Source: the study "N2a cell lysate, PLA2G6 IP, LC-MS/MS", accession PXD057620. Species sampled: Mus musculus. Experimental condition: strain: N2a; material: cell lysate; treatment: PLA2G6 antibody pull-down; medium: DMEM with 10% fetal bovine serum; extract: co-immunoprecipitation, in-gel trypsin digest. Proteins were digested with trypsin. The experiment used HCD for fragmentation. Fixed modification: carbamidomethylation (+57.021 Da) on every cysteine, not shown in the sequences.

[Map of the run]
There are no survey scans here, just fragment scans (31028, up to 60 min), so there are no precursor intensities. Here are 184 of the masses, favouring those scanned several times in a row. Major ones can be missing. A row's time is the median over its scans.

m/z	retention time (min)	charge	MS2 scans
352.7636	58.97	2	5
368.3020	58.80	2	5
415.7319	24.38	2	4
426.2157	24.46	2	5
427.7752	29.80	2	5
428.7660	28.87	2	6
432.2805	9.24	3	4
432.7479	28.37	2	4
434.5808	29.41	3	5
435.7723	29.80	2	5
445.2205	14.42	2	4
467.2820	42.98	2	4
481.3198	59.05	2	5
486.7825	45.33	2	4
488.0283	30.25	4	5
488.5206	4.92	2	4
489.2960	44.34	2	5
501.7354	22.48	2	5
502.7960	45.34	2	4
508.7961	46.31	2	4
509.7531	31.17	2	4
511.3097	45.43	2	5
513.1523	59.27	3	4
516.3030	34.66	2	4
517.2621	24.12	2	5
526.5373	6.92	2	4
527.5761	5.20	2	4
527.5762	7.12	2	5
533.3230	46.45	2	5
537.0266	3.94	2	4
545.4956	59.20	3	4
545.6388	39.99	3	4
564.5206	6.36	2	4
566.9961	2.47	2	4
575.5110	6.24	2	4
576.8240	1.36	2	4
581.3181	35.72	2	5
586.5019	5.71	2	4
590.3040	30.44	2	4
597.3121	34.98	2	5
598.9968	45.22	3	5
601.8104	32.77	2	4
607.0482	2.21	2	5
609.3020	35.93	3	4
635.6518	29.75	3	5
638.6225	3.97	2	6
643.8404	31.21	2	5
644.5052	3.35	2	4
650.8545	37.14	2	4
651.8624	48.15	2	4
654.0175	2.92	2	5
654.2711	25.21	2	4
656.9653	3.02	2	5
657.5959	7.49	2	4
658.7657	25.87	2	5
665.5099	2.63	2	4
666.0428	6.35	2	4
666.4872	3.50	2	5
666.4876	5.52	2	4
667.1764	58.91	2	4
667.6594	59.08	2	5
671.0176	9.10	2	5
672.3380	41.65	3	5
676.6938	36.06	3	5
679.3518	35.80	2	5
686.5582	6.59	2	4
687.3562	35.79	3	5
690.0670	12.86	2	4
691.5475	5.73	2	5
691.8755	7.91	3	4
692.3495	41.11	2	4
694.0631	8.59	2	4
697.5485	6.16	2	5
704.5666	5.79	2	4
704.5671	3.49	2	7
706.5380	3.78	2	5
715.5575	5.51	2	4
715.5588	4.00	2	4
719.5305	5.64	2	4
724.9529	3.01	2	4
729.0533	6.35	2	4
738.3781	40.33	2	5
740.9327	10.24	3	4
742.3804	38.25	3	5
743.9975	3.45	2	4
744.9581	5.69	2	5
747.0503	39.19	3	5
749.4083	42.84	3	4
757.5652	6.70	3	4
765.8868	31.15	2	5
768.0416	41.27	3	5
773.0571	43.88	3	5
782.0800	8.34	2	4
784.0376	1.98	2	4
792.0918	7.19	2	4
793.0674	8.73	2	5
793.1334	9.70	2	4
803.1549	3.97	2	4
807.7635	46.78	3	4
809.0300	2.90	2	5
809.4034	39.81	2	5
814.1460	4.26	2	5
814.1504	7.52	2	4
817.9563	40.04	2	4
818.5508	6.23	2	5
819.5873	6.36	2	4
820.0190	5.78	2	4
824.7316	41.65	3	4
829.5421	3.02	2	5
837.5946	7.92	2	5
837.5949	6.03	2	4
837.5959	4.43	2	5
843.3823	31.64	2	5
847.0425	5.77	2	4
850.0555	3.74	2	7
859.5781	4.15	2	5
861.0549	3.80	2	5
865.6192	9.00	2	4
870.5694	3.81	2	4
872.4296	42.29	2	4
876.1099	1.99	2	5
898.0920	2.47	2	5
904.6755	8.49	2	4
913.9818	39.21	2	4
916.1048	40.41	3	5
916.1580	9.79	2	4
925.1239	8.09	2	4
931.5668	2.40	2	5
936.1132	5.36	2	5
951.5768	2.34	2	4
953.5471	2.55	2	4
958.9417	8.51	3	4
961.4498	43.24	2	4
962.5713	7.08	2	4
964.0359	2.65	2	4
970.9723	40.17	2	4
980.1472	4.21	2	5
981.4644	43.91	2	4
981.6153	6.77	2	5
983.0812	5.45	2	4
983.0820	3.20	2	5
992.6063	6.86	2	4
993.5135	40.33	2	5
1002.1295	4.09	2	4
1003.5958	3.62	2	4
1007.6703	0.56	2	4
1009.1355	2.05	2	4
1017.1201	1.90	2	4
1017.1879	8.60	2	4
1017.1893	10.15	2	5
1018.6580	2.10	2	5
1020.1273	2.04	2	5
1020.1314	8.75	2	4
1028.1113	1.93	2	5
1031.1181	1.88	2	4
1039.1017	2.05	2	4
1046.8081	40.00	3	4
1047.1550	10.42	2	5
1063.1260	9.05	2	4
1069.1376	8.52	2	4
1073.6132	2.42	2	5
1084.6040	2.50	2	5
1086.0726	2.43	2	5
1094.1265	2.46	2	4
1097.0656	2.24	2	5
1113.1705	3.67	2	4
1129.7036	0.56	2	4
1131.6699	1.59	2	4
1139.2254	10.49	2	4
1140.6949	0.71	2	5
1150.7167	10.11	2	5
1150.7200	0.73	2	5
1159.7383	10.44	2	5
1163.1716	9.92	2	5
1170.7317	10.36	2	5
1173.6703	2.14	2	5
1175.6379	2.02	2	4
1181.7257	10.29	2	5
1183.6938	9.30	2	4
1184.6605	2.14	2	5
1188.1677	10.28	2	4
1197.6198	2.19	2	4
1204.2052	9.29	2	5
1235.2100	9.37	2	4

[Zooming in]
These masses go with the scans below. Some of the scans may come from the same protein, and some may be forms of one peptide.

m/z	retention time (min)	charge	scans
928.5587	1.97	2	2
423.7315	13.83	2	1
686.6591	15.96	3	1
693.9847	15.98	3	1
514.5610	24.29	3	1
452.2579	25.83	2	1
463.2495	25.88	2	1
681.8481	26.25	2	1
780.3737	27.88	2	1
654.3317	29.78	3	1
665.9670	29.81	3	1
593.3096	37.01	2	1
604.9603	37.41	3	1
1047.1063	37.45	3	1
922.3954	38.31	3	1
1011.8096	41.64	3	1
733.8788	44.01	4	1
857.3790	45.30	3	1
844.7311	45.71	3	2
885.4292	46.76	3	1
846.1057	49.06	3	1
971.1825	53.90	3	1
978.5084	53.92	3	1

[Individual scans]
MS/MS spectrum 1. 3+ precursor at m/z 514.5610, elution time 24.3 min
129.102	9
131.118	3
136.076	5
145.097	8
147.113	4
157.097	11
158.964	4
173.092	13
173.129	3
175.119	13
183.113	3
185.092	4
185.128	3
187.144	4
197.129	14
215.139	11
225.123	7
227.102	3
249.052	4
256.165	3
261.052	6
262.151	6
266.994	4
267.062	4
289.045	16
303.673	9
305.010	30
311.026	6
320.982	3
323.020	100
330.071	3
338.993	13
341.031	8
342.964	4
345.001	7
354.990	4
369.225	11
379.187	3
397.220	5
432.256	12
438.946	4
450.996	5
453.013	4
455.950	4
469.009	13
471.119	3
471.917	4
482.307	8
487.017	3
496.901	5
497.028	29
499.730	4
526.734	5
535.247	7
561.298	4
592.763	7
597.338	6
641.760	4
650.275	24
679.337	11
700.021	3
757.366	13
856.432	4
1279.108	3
Leading candidate: ELDDATEANEGLSR plus a sodium ion in place of a proton (+21.982 Da), site not determined
Posterior probability: 90%
Annotation:
- 175.119: y1
- 215.139: a2
- 225.123: b2-18
- 262.151: y2
- 432.256: y4
- 499.730: y9(2+)
- 526.734: y10-17(2+)
- 535.247: y10(2+)
- 561.298: y5
- 592.763: y11(2+)
- 641.760: y12-17(2+)
- 650.275: y12(2+)

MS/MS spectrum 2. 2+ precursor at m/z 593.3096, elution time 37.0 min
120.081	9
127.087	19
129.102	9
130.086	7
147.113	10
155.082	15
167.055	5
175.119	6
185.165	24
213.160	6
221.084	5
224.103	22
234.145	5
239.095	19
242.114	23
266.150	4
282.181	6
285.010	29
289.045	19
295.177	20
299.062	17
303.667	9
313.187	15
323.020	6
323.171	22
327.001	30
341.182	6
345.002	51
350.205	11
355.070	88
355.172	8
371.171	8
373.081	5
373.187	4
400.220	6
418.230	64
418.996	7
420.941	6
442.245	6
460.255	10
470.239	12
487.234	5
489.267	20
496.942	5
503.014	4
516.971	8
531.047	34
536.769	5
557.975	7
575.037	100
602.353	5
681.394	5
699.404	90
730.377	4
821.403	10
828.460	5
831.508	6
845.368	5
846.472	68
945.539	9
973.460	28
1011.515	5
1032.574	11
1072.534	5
Leading candidate: KPSSAEPAPSSK
Posterior probability: 70%
Annotation:
- 129.102: y1-18
- 130.086: y1-17
- 147.113: y1
- 234.145: y2
- 295.177: b3-18
- 313.187: b3
- 400.220: b4
- 418.230: y4
- 489.267: y5

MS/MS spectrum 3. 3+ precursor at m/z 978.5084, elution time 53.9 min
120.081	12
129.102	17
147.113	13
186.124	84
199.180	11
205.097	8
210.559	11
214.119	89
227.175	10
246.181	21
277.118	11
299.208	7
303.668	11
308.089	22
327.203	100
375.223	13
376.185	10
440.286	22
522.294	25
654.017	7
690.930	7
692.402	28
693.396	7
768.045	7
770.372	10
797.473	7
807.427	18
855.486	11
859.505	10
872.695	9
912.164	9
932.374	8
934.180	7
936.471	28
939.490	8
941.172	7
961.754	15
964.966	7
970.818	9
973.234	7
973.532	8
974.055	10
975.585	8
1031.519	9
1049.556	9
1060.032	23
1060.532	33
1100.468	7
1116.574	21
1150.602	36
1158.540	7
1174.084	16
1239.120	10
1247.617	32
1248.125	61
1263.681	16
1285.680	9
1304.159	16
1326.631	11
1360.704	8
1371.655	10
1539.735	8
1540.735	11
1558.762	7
Leading candidate: NVLIFDLGGGTFDVSILTIEDGIFEVK, carrying a sodium ion in place of a proton (+21.982 Da) at an undetermined site
Posterior probability: 90%
Annotation:
- 120.081: imm(F)
- 129.102: y1-18
- 147.113: y1
- 186.124: a2
- 199.180: LI-28 internal
- 214.119: b2
- 227.175: LI internal
- 246.181: y2
- 277.118: FE internal
- 299.208: a3
- 327.203: b3
- 375.223: y3
- 376.185: IFD internal
- 440.286: b4
- 522.294: y4
- 692.402: y6
- 807.427: y7
- 936.471: y8
- 1031.519: y19(2+)
- 1049.556: y9
- 1060.032: y20(2+)
- 1060.532: y20(2+)+i
- 1116.574: y21(2+)
- 1150.602: y10
- 1174.084: y22(2+)
- 1239.120: y23-17(2+)
- 1247.617: y23(2+)
- 1248.125: y23(2+)+i
- 1263.681: y11
- 1304.159: y24(2+)
- 1360.704: y25(2+)
- 1371.655: b13
- 1539.735: b15-18
- 1540.735: b15-17

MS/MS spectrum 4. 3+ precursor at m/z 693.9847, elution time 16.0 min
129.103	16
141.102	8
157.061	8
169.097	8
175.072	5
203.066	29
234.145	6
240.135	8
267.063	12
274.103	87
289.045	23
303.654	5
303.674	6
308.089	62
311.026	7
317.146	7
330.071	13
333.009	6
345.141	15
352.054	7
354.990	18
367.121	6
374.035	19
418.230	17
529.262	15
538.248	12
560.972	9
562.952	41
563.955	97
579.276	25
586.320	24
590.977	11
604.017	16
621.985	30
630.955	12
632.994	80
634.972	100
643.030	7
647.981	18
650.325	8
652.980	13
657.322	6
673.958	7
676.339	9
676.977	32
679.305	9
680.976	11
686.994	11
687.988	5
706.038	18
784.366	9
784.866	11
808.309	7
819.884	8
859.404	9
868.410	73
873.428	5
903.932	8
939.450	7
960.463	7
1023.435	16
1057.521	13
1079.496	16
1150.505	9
Leading candidate: SDAAPAASDSKPSSAEPAPSSK with a sodium ion in place of a proton (+21.982 Da) (unlocalised)
Posterior probability: 90%
Annotation:
- 129.103: y1-18
- 175.072: a2
- 203.066: b2
- 234.145: y2
- 240.135: AAP internal
- 274.103: b3
- 317.146: a4
- 345.141: b4
- 367.121: AASD[Cation:Na] internal
- 418.230: y4
- 529.262: y11(2+)
- 586.320: y6
- 687.988: parent-18(3+)
- 784.366: y16(2+)
- 784.866: y16(2+)+i
- 808.309: b9
- 819.884: y17(2+)
- 859.404: y18-18(2+)
- 868.410: y18(2+)
- 873.428: y9
- 903.932: y19(2+)
- 939.450: y20(2+)
- 960.463: y10
- 1023.435: b11
- 1057.521: y11

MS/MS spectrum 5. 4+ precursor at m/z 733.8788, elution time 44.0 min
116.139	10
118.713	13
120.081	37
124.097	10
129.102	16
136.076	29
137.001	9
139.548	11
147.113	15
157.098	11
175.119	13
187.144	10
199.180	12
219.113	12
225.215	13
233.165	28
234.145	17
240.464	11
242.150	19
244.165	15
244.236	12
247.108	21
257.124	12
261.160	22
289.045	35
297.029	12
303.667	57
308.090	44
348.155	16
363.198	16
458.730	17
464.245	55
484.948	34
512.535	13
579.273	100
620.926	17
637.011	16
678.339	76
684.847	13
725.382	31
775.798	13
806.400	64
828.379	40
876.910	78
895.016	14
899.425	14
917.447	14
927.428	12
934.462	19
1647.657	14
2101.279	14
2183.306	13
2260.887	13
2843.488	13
Leading candidate: FLEQQNQVLQTKWELLQQVDTSTR
Posterior probability: 85%
Annotation:
- 120.081: imm(F)
- 175.119: y1
- 233.165: a2
- 261.160: b2
- 363.198: y3
- 458.730: y8-18(2+)
- 464.245: y4
- 579.273: y5
- 678.339: y6
- 806.400: y7
- 934.462: y8

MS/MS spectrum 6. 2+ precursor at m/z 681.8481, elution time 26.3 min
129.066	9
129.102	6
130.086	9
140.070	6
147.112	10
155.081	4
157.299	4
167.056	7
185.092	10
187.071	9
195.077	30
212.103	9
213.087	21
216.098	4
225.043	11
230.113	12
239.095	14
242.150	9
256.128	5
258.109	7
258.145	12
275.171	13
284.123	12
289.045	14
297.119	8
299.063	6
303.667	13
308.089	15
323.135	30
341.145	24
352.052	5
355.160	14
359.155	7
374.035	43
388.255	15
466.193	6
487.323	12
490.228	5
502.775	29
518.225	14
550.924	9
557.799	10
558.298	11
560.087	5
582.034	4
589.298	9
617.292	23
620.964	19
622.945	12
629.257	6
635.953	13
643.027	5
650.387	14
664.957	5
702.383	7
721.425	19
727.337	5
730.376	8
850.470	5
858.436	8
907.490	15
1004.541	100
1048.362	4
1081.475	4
Leading candidate: ETQPGEAYVIQK
Posterior probability: 99%
Annotation:
- 129.102: y1-18
- 130.086: y1-17
- 147.112: y1
- 155.081: PG internal
- 187.071: GE internal
- 212.103: TQ-18 internal
- 213.087: b2-18
- 230.113: TQ internal
- 242.150: IQ internal
- 258.109: GEA internal
- 258.145: y2-17
- 275.171: y2
- 284.123: PGE internal
- 341.145: b3-18
- 355.160: PGEA internal
- 359.155: b3
- 388.255: y3
- 487.323: y4
- 502.775: y9(2+)
- 518.225: PGEAY internal
- 557.799: y10-18(2+)
- 558.298: y10-18(2+)+i
- 617.292: PGEAYV internal
- 650.387: y5
- 721.425: y6
- 850.470: y7
- 907.490: y8
- 1004.541: y9

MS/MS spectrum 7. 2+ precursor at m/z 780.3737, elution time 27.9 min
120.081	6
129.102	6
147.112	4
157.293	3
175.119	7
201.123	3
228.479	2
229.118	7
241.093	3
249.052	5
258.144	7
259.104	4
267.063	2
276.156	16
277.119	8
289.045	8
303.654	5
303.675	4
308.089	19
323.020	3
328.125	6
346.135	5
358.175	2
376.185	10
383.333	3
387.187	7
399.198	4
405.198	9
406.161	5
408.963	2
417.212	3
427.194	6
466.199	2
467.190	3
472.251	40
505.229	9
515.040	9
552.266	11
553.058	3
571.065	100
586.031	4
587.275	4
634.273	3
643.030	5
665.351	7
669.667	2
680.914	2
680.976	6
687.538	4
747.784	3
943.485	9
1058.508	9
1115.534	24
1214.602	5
Leading candidate: SGGGSVGN[Deamidated]GSVLDPAER
Posterior probability: 99%
Annotation:
- 175.119: y1
- 241.093: b4-18
- 259.104: b4
- 328.125: b5-18
- 346.135: b5
- 358.175: y3-17
- 427.194: b6-18
- 472.251: y4
- 587.275: y5
- 943.485: y9
- 1058.508: y10
- 1115.534: y11
- 1214.602: y12

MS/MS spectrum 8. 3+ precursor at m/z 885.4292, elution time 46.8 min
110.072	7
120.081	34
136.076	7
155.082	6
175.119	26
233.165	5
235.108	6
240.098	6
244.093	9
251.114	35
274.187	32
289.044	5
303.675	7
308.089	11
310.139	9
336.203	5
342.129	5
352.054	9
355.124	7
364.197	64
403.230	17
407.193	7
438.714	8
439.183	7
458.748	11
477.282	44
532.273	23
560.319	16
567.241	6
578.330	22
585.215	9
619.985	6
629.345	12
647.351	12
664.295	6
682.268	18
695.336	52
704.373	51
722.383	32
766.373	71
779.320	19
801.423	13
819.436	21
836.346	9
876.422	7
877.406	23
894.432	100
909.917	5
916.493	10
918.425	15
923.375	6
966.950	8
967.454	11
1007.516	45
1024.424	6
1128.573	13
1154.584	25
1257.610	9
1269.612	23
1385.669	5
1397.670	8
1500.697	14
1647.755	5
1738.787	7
Leading candidate: [Acetyl]-AHLLTSGPPPDEQDFIQAYEEVR
Posterior probability: 99%
Annotation:
- 110.072: imm(H)
- 120.081: imm(F)
- 136.076: imm(Y)
- 155.082: GP internal
- 175.119: y1
- 235.108: AY internal
- 244.093: QD internal
- 251.114: b2
- 274.187: y2
- 310.139: PPD internal
- 336.203: a3
- 342.129: PDE internal
- 364.197: b3
- 403.230: y3
- 407.193: PPPD internal
- 438.714: y7-18(2+)
- 439.183: PPDE internal
- 458.748: b9(2+)
- 477.282: b4
- 532.273: y4
- 560.319: b5-18
- 567.241: PPDEQ internal
- 578.330: b5
- 585.215: PDEQD internal
- 647.351: b6-18
- 664.295: PPPDEQ internal
- 682.268: PPDEQD internal
- 695.336: y5
- 704.373: b7-18
- 722.383: b7
- 766.373: y6
- 801.423: b8-18
- 819.436: b8
- 876.422: y7-18
- 877.406: y7-17
- 894.432: y7
- 909.917: y15-17(2+)
- 916.493: b9
- 918.425: y15(2+)
- 966.950: y16(2+)
- 967.454: y16(2+)+i
- 1007.516: y8
- 1128.573: b11
- 1154.584: y9
- 1257.610: b12
- 1269.612: y10
- 1385.669: b13
- 1397.670: y11
- 1500.697: b14
- 1647.755: b15
- 1738.787: y14

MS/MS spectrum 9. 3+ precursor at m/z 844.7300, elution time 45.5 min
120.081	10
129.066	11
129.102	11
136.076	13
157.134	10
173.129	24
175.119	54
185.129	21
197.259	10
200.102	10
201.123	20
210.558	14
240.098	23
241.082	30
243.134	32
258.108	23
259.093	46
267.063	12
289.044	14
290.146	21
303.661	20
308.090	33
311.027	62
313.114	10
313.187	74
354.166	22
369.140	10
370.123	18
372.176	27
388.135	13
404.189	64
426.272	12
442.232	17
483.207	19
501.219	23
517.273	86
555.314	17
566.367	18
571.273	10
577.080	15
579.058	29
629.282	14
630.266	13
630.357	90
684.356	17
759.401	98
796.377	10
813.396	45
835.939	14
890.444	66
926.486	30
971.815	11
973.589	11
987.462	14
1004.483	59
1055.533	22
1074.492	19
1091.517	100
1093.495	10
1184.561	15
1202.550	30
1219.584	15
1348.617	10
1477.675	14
Leading candidate: IAQLEEELEEEQSNMELLNDR
Posterior probability: 99%
Annotation:
- 157.134: a2
- 175.119: y1
- 185.129: b2
- 200.102: AQ internal
- 240.098: EQ-18 internal
- 241.082: EE-18 internal
- 243.134: LE internal
- 258.108: EQ internal
- 259.093: EE internal
- 290.146: y2
- 313.187: b3
- 354.166: LEE-18 internal
- 370.123: EEE-18 internal
- 372.176: LEE internal
- 388.135: EEE internal
- 404.189: y3
- 426.272: b4
- 442.232: AQLE internal
- 501.219: LEEE internal
- 517.273: y4
- 555.314: b5
- 630.357: y5
- 684.356: b6
- 759.401: y6
- 796.377: b7-17
- 813.396: b7
- 890.444: y7
- 926.486: b8
- 987.462: y8-17
- 1004.483: y8
- 1055.533: b9
- 1074.492: y9-17
- 1091.517: y9
- 1184.561: b10
- 1202.550: y10-17
- 1219.584: y10
- 1348.617: y11

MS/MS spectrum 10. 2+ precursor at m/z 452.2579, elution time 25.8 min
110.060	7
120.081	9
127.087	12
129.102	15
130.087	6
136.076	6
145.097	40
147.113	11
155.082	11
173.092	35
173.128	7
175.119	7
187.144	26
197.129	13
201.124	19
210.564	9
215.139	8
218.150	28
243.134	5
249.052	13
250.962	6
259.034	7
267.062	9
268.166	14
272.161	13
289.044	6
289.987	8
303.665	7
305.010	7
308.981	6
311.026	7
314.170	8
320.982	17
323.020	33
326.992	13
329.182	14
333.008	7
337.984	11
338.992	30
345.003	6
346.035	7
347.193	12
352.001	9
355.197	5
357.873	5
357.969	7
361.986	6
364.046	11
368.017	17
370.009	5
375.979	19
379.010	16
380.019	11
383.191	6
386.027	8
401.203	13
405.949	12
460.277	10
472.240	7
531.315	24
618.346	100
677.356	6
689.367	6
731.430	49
Leading candidate: ATISALEAK
Posterior probability: 90%
Annotation:
- 129.102: y1-18
- 130.087: y1-17
- 145.097: a2
- 147.113: y1
- 155.082: b2-18
- 173.092: b2
- 187.144: TI-28 internal
- 197.129: TI-18 internal
- 201.124: y2-17
- 215.139: TI internal
- 218.150: y2
- 243.134: LE internal
- 268.166: b3-18
- 272.161: ISA internal
- 314.170: ALE internal
- 329.182: y3-18
- 347.193: y3
- 355.197: b4-18
- 401.203: SALE internal
- 460.277: y4
- 531.315: y5
- 618.346: y6
- 731.430: y7

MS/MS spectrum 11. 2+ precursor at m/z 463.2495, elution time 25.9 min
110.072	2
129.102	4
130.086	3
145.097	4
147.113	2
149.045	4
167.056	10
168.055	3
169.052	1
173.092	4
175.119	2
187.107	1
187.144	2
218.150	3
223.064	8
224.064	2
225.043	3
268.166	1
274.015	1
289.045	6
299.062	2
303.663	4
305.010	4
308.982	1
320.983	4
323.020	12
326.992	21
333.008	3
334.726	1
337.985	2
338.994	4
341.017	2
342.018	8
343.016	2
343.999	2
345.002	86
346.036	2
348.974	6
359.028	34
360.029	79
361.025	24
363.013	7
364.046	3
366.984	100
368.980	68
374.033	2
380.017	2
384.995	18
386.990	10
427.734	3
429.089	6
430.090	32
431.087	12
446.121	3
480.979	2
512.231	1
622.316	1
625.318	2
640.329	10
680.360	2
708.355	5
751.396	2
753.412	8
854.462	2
Leading candidate: ATISALEAK plus a sodium ion in place of a proton (+21.982 Da), site not determined
Posterior probability: 40%
Annotation:
- 129.102: y1-18
- 130.086: y1-17
- 145.097: a2
- 147.113: y1
- 173.092: b2
- 218.150: y2
- 268.166: b3-18
- 427.734: y8(2+)
- 622.316: y6-18
- 640.329: y6
- 680.360: a7
- 708.355: b7
- 753.412: y7
- 854.462: y8

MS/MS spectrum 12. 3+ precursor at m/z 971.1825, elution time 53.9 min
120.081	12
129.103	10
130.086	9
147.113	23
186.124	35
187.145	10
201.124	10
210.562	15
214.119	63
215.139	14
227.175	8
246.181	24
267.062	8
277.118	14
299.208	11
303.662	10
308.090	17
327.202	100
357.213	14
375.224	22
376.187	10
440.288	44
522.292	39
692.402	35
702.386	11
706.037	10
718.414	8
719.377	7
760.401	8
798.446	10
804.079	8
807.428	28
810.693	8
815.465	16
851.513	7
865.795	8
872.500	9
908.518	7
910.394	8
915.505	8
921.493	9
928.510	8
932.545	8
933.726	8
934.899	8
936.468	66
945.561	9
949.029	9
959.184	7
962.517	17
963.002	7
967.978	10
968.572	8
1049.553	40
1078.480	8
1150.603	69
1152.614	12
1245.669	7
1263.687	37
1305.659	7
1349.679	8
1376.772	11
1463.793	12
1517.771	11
Relative to scan 3, the neutral mass is about 21.98 Da lighter. The peaks in common include scan 3's y3, y4, y6, y7, y8, y9, y10 and y11. Shifted by that mass: scan 3's b13 to 1349.679.
Leading candidate: NVLIFDLGGGTFDVSILTIEDGIFEVK
Posterior probability: 99%
Annotation:
- 120.081: imm(F)
- 129.103: y1-18
- 130.086: y1-17
- 147.113: y1
- 186.124: a2
- 187.145: LT-28 internal
- 201.124: SI internal
- 214.119: b2
- 215.139: LT internal
- 227.175: LI internal
- 246.181: y2
- 277.118: FE internal
- 299.208: a3
- 327.202: b3
- 357.213: y3-18
- 375.224: y3
- 376.187: IFD internal
- 440.288: b4
- 522.292: y4
- 692.402: y6
- 702.386: b6
- 798.446: b7-17
- 807.428: y7
- 815.465: b7
- 872.500: b8
- 936.468: y8
- 1049.553: y9
- 1150.603: y10
- 1245.669: y11-18
- 1263.687: y11
- 1349.679: b13
- 1376.772: y12
- 1463.793: y13
- 1517.771: b15-18

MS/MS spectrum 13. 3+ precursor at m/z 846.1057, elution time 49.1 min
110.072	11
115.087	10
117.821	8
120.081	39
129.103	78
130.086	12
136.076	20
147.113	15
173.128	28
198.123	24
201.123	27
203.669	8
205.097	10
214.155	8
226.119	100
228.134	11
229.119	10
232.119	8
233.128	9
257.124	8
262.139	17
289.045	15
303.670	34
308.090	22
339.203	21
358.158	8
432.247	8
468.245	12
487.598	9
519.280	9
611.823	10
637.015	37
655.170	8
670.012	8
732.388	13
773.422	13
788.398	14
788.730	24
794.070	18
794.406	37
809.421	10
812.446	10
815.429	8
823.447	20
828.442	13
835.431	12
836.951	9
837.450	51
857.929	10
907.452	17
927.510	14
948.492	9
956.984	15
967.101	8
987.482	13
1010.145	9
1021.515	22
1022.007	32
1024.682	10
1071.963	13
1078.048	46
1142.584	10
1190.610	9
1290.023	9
Leading candidate: GVPQIEVTFDIDANGILNVSAVDK, carrying a sodium ion in place of a proton (+21.982 Da) at an undetermined site
Posterior probability: 40%
Annotation:
- 120.081: imm(F)
- 129.103: a2
- 130.086: y1-17
- 147.113: y1
- 262.139: y2
- 339.203: PQI internal
- 432.247: y4
- 468.245: PQIE internal
- 519.280: y5
- 732.388: y7
- 794.070: y22(3+)
- 794.406: y22(3+)+i
- 828.442: y8-17
- 907.452: y17(2+)
- 956.984: y18(2+)
- 1021.515: y19(2+)
- 1078.048: y20(2+)
- 1190.610: y22(2+)

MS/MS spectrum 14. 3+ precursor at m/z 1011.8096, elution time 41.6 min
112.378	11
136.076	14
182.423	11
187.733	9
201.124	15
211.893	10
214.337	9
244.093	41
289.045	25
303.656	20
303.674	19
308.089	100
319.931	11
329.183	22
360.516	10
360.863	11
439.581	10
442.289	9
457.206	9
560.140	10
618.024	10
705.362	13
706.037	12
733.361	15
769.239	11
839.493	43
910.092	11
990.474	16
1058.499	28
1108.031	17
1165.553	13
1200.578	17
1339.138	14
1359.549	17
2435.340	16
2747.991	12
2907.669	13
Leading candidate: GADINYANVDGLTALHQ[Deamidated]ACIDDNVDMVK
Posterior probability: 40%
Other possibilities: GADINYANVDGLTALHQACIDDN[Deamidated]VDMVK (10%)
Annotation for the leading candidate:
- 136.076: imm(Y)
- 244.093: b3
- 705.362: y6
- 1058.499: y19(2+)
- 1108.031: y20(2+)
- 1200.578: y22(2+)
- 1339.138: y24(2+)

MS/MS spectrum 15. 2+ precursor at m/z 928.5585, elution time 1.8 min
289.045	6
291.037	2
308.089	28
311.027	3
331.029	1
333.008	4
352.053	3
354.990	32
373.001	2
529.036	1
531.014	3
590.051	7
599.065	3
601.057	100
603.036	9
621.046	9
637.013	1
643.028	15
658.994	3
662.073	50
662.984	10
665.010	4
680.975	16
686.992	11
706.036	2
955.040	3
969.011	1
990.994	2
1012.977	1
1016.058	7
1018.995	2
Leading candidate: no confident match

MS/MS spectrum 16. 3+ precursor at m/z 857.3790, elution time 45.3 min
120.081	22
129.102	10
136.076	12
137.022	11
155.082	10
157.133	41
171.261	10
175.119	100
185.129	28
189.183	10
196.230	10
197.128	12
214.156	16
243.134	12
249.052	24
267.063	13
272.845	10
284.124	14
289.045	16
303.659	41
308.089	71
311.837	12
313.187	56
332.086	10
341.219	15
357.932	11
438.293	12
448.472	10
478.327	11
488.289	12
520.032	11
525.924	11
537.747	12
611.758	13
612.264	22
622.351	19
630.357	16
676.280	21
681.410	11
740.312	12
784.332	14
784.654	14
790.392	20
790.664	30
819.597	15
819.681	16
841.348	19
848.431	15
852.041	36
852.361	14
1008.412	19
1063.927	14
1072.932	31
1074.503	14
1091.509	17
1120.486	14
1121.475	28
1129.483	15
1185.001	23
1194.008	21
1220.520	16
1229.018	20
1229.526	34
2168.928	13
Leading candidate: IAQLEEELEEEQSNMELLNDR and a calcium ion in place of two protons (+37.947 Da), position not fixed by the fragments
Posterior probability: 40%
Annotation:
- 157.133: a2
- 175.119: y1
- 185.129: b2
- 313.187: b3
- 341.219: LLN internal
- 537.747: y9-17(2+)
- 630.357: y5
- 819.681: y20(3+)
- 1008.412: y16(2+)
- 1063.927: y17-18(2+)
- 1072.932: y17(2+)
- 1091.509: y9
- 1129.483: y18(2+)
- 1185.001: y19-17(2+)
- 1220.520: y20-17(2+)
- 1229.018: y20(2+)
- 1229.526: y20(2+)+i

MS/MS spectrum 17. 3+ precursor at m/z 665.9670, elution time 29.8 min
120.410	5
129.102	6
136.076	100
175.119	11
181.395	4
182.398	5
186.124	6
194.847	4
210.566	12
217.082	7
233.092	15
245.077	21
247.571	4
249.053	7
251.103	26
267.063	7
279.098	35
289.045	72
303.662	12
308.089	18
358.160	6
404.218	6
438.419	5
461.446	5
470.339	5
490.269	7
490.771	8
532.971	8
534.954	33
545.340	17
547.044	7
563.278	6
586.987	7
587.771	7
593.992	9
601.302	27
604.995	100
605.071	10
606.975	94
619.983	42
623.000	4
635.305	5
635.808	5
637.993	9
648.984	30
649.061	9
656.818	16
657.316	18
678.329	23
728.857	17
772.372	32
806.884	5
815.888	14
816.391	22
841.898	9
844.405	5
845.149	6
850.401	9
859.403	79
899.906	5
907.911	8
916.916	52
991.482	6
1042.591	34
Leading candidate: YDSSSTSSSDRYDSLLGR
Posterior probability: 99%
Annotation:
- 136.076: imm(Y)
- 175.119: y1
- 251.103: a2
- 279.098: b2
- 490.269: y8(2+)
- 490.771: y8(2+)+i
- 545.340: y5
- 678.329: y12(2+)
- 728.857: y13(2+)
- 772.372: y14(2+)
- 806.884: y15-18(2+)
- 815.888: y15(2+)
- 816.391: y15(2+)+i
- 850.401: y16-18(2+)
- 859.403: y16(2+)
- 907.911: y17-18(2+)
- 916.916: y17(2+)

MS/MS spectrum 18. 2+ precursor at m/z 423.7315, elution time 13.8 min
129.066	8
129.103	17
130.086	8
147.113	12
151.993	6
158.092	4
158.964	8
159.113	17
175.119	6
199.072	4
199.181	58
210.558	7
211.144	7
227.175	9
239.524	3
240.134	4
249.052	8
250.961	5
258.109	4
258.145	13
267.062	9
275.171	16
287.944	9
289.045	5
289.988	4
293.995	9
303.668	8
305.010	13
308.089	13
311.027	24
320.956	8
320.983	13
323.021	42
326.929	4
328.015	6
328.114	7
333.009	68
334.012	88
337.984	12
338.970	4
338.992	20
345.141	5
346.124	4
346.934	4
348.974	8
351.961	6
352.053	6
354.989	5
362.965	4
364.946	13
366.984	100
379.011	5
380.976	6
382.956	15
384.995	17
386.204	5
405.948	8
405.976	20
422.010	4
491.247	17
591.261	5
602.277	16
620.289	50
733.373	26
Leading candidate: IIESEQK
Posterior probability: 85%
Annotation:
- 129.103: y1-18
- 130.086: y1-17
- 147.113: y1
- 199.181: a2
- 227.175: b2
- 258.145: y2-17
- 275.171: y2
- 328.114: ESE-18 internal
- 345.141: SEQ internal
- 346.124: ESE internal
- 386.204: y3-18
- 491.247: y4
- 602.277: y5-18
- 620.289: y5
- 733.373: y6

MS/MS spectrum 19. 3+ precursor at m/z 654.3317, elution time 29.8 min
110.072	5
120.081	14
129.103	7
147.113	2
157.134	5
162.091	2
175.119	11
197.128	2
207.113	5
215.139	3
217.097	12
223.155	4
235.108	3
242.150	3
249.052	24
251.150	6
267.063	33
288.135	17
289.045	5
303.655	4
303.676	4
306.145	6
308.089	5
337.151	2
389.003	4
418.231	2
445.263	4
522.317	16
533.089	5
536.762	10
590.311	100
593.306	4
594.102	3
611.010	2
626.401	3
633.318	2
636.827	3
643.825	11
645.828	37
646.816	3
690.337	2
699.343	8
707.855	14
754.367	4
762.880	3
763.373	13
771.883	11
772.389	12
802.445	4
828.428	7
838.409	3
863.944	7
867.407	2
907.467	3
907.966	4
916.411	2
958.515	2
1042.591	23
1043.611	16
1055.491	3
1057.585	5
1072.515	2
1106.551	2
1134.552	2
Leading candidate: FSALQQTLPAENTDNRR
Posterior probability: 99%
Annotation:
- 120.081: imm(F)
- 175.119: y1
- 207.113: a2
- 217.097: b2-18
- 235.108: b2
- 288.135: b3-18
- 306.145: b3
- 445.263: y3
- 536.762: y9(2+)
- 593.306: y10(2+)
- 643.825: y11(2+)
- 699.343: y12-17(2+)
- 707.855: y12(2+)
- 762.880: y13-18(2+)
- 763.373: y13-17(2+)
- 771.883: y13(2+)
- 772.389: y13(2+)+i
- 828.428: y14(2+)
- 863.944: y15(2+)
- 907.467: y16(2+)
- 907.966: y16(2+)+i
- 1055.491: y9-17
- 1072.515: y9

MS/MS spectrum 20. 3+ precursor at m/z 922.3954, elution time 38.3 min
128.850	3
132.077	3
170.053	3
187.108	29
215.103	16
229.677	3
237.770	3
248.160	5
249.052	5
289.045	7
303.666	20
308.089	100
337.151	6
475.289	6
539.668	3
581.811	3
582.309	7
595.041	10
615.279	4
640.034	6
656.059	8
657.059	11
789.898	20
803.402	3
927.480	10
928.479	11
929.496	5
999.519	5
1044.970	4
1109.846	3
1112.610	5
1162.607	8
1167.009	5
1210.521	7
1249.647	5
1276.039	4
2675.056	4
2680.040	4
Leading candidate: DVMSDETNNEETESPSQEFVNITK plus a sodium ion in place of a proton (+21.982 Da), site not determined
Posterior probability: 40%
Annotation:
- 187.108: a2
- 215.103: b2
- 248.160: y2
- 475.289: y4
- 581.811: y10(2+)
- 1044.970: y18(2+)
- 1162.607: y10
- 1167.009: y20(2+)
- 1210.521: y21(2+)
- 1249.647: y11
- 1276.039: y22(2+)

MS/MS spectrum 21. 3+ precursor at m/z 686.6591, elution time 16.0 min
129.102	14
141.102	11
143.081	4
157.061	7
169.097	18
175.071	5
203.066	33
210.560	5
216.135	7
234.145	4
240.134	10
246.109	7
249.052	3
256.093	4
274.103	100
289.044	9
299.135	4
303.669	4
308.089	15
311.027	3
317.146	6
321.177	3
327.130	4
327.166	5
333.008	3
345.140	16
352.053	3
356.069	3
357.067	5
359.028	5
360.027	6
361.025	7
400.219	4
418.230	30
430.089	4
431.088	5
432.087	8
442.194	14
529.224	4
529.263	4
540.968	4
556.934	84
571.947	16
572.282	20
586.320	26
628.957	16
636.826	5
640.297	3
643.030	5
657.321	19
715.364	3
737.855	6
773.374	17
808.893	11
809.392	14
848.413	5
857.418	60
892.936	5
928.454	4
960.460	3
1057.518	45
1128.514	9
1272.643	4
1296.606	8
Relative to scan 4, this peptide measures about 21.98 Da lighter. The peaks in common include scan 4's b3, b4, y2, y4, y6, y10, y11 and y11(2+). Moved by the same mass, divided by the ion's charge: scan 4's y16(2+) to 773.374, y17(2+) to 808.893, y18(2+) to 857.418, y19(2+) to 892.936, y20(2+) to 928.454.
Leading candidate: SDAAPAASDSKPSSAEPAPSSK
Posterior probability: 99%
Annotation:
- 129.102: y1-18
- 141.102: AP-28 internal
- 143.081: AA internal
- 169.097: AP internal
- 175.071: a2
- 203.066: b2
- 216.135: y2-18
- 234.145: y2
- 240.134: AAP internal
- 246.109: a3
- 256.093: b3-18
- 274.103: b3
- 317.146: a4
- 321.177: y3
- 327.130: b4-18
- 327.166: PAAS internal
- 345.140: b4
- 400.219: y4-18
- 418.230: y4
- 442.194: b5
- 529.224: PAASDS internal
- 529.263: y11(2+)
- 586.320: y6
- 636.826: y13(2+)
- 715.364: y7
- 737.855: y15(2+)
- 773.374: y16(2+)
- 808.893: y17(2+)
- 809.392: y17(2+)+i
- 848.413: y18-18(2+)
- 857.418: y18(2+)
- 892.936: y19(2+)
- 928.454: y20(2+)
- 960.460: y10
- 1057.518: y11
- 1272.643: y13

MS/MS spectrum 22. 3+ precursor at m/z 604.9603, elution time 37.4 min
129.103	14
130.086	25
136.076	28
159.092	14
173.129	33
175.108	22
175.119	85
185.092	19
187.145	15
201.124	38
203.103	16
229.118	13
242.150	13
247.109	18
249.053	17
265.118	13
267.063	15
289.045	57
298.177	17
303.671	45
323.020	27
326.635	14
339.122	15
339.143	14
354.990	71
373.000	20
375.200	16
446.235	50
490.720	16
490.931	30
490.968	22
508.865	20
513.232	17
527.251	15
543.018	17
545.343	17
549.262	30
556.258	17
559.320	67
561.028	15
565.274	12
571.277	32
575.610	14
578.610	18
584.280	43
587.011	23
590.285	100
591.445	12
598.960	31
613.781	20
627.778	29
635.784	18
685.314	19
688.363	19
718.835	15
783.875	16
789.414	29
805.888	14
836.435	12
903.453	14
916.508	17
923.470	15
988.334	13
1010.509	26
Leading candidate: TTLQVDTLNTELAAER, carrying a calcium ion in place of two protons (+37.947 Da) at an undetermined site
Posterior probability: 90%
Annotation:
- 175.108: a2
- 175.119: y1
- 185.092: b2-18
- 203.103: b2
- 298.177: b3-18
- 375.200: y3
- 446.235: y4
- 559.320: y5
- 571.277: y15(3+)
- 598.960: parent-18(3+)
- 635.784: y11(2+)
- 685.314: y12(2+)
- 688.363: y6
- 789.414: y7
- 805.888: y14(2+)
- 903.453: y8

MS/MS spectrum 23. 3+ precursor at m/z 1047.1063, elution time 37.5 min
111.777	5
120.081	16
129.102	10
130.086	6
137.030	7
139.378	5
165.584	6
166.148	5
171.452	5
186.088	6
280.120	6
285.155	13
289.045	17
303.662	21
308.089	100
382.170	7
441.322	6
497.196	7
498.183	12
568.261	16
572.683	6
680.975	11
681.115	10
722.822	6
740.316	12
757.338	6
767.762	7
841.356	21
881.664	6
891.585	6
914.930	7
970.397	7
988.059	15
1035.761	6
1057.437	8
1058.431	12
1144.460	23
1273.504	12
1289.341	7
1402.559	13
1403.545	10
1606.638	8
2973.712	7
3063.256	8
Leading candidate: QGVDDIEKFEDEGAGFEESSETGDYEEK
Posterior probability: 90%
Annotation:
- 120.081: imm(F)
- 129.102: y1-18
- 130.086: y1-17
- 186.088: b2
- 285.155: b3
- 382.170: b4-18
- 497.196: b5-18
- 498.183: b5-17
- 568.261: y4
- 722.822: b13-18(2+)
- 740.316: y6
- 757.338: b7
- 841.356: y7
- 970.397: y8
- 1057.437: y9
- 1144.460: y10
- 1273.504: y11
- 1402.559: y12
- 1606.638: y14

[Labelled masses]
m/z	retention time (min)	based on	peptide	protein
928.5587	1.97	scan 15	unlabelled	-
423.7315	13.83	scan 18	IIESEQK	Specc1l
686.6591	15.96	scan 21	SDAAPAASDSKPSSAEPAPSSK	Basp1
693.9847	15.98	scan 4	SDAAPAASDSKPSSAEPAPSSK with a sodium ion in place of a proton (+21.982 Da) (unlocalised)	Basp1
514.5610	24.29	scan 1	ELDDATEANEGLSR plus a sodium ion in place of a proton (+21.982 Da), site not determined	Myh10
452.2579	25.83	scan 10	ATISALEAK	Myh10
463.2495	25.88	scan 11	ATISALEAK with a sodium ion in place of a proton (+21.982 Da) (unlocalised) (only a guess)	Myh10, if the peptide is right
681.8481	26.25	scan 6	ETQPGEAYVIQK	Map1b
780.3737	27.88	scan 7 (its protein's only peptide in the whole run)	SGGGSVGN[Deamidated]GSVLDPAER	Plec (rests on one peptide)
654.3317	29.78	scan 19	FSALQQTLPAENTDNRR	Eif4g1
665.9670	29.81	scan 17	YDSSSTSSSDRYDSLLGR	Ppp1r12a
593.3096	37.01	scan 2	KPSSAEPAPSSK (uncertain)	Basp1, if the peptide is right
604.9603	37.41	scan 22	TTLQVDTLNTELAAER with a calcium ion in place of two protons (+37.947 Da); the site is not settled	Myh10
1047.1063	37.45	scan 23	QGVDDIEKFEDEGAGFEESSETGDYEEK	Map1b
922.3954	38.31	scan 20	DVMSDETNNEETESPSQEFVNITK plus a sodium ion in place of a proton (+21.982 Da), site not determined (only a guess)	Map1b, if the peptide is right
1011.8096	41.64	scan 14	GADINYANVDGLTALHQ[Deamidated]ACIDDNVDMVK (only a guess)	Ppp1r12a, if the peptide is right
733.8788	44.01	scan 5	FLEQQNQVLQTKWELLQQVDTSTR	KRT1 of Homo sapiens (or a close relative), a contaminant
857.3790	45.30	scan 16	IAQLEEELEEEQSNMELLNDR with a calcium ion in place of two protons (+37.947 Da); the site is not settled (only a guess)	Myh10, if the peptide is right
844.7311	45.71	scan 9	IAQLEEELEEEQSNMELLNDR	Myh10
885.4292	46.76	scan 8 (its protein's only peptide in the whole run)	[Acetyl]-AHLLTSGPPPDEQDFIQAYEEVR	Plec (rests on one peptide)
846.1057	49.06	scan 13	GVPQIEVTFDIDANGILNVSAVDK and a sodium ion in place of a proton (+21.982 Da), position not fixed by the fragments (only a guess)	Hspa8, if the peptide is right
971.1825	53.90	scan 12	NVLIFDLGGGTFDVSILTIEDGIFEVK	Hspa8 (or a close relative)
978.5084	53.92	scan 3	NVLIFDLGGGTFDVSILTIEDGIFEVK, carrying a sodium ion in place of a proton (+21.982 Da) at an undetermined site	Hspa8 (or a close relative)

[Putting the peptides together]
- Scans 1, 9, 10 and 22: 4 peptides of Myosin-10 (Myh10, Q61879). These scans cover residues 1738-1758, 1762-1777, 1814-1822 and 1906-1919 of its 1976 residues. Scans 11 and 16 may belong here too.
- Scans 6 and 23: 2 peptides of Microtubule-associated protein 1B (Map1b, P14873). These scans cover residues 866-877 and 915-942 of its 2464 residues. Scan 20 may belong here too.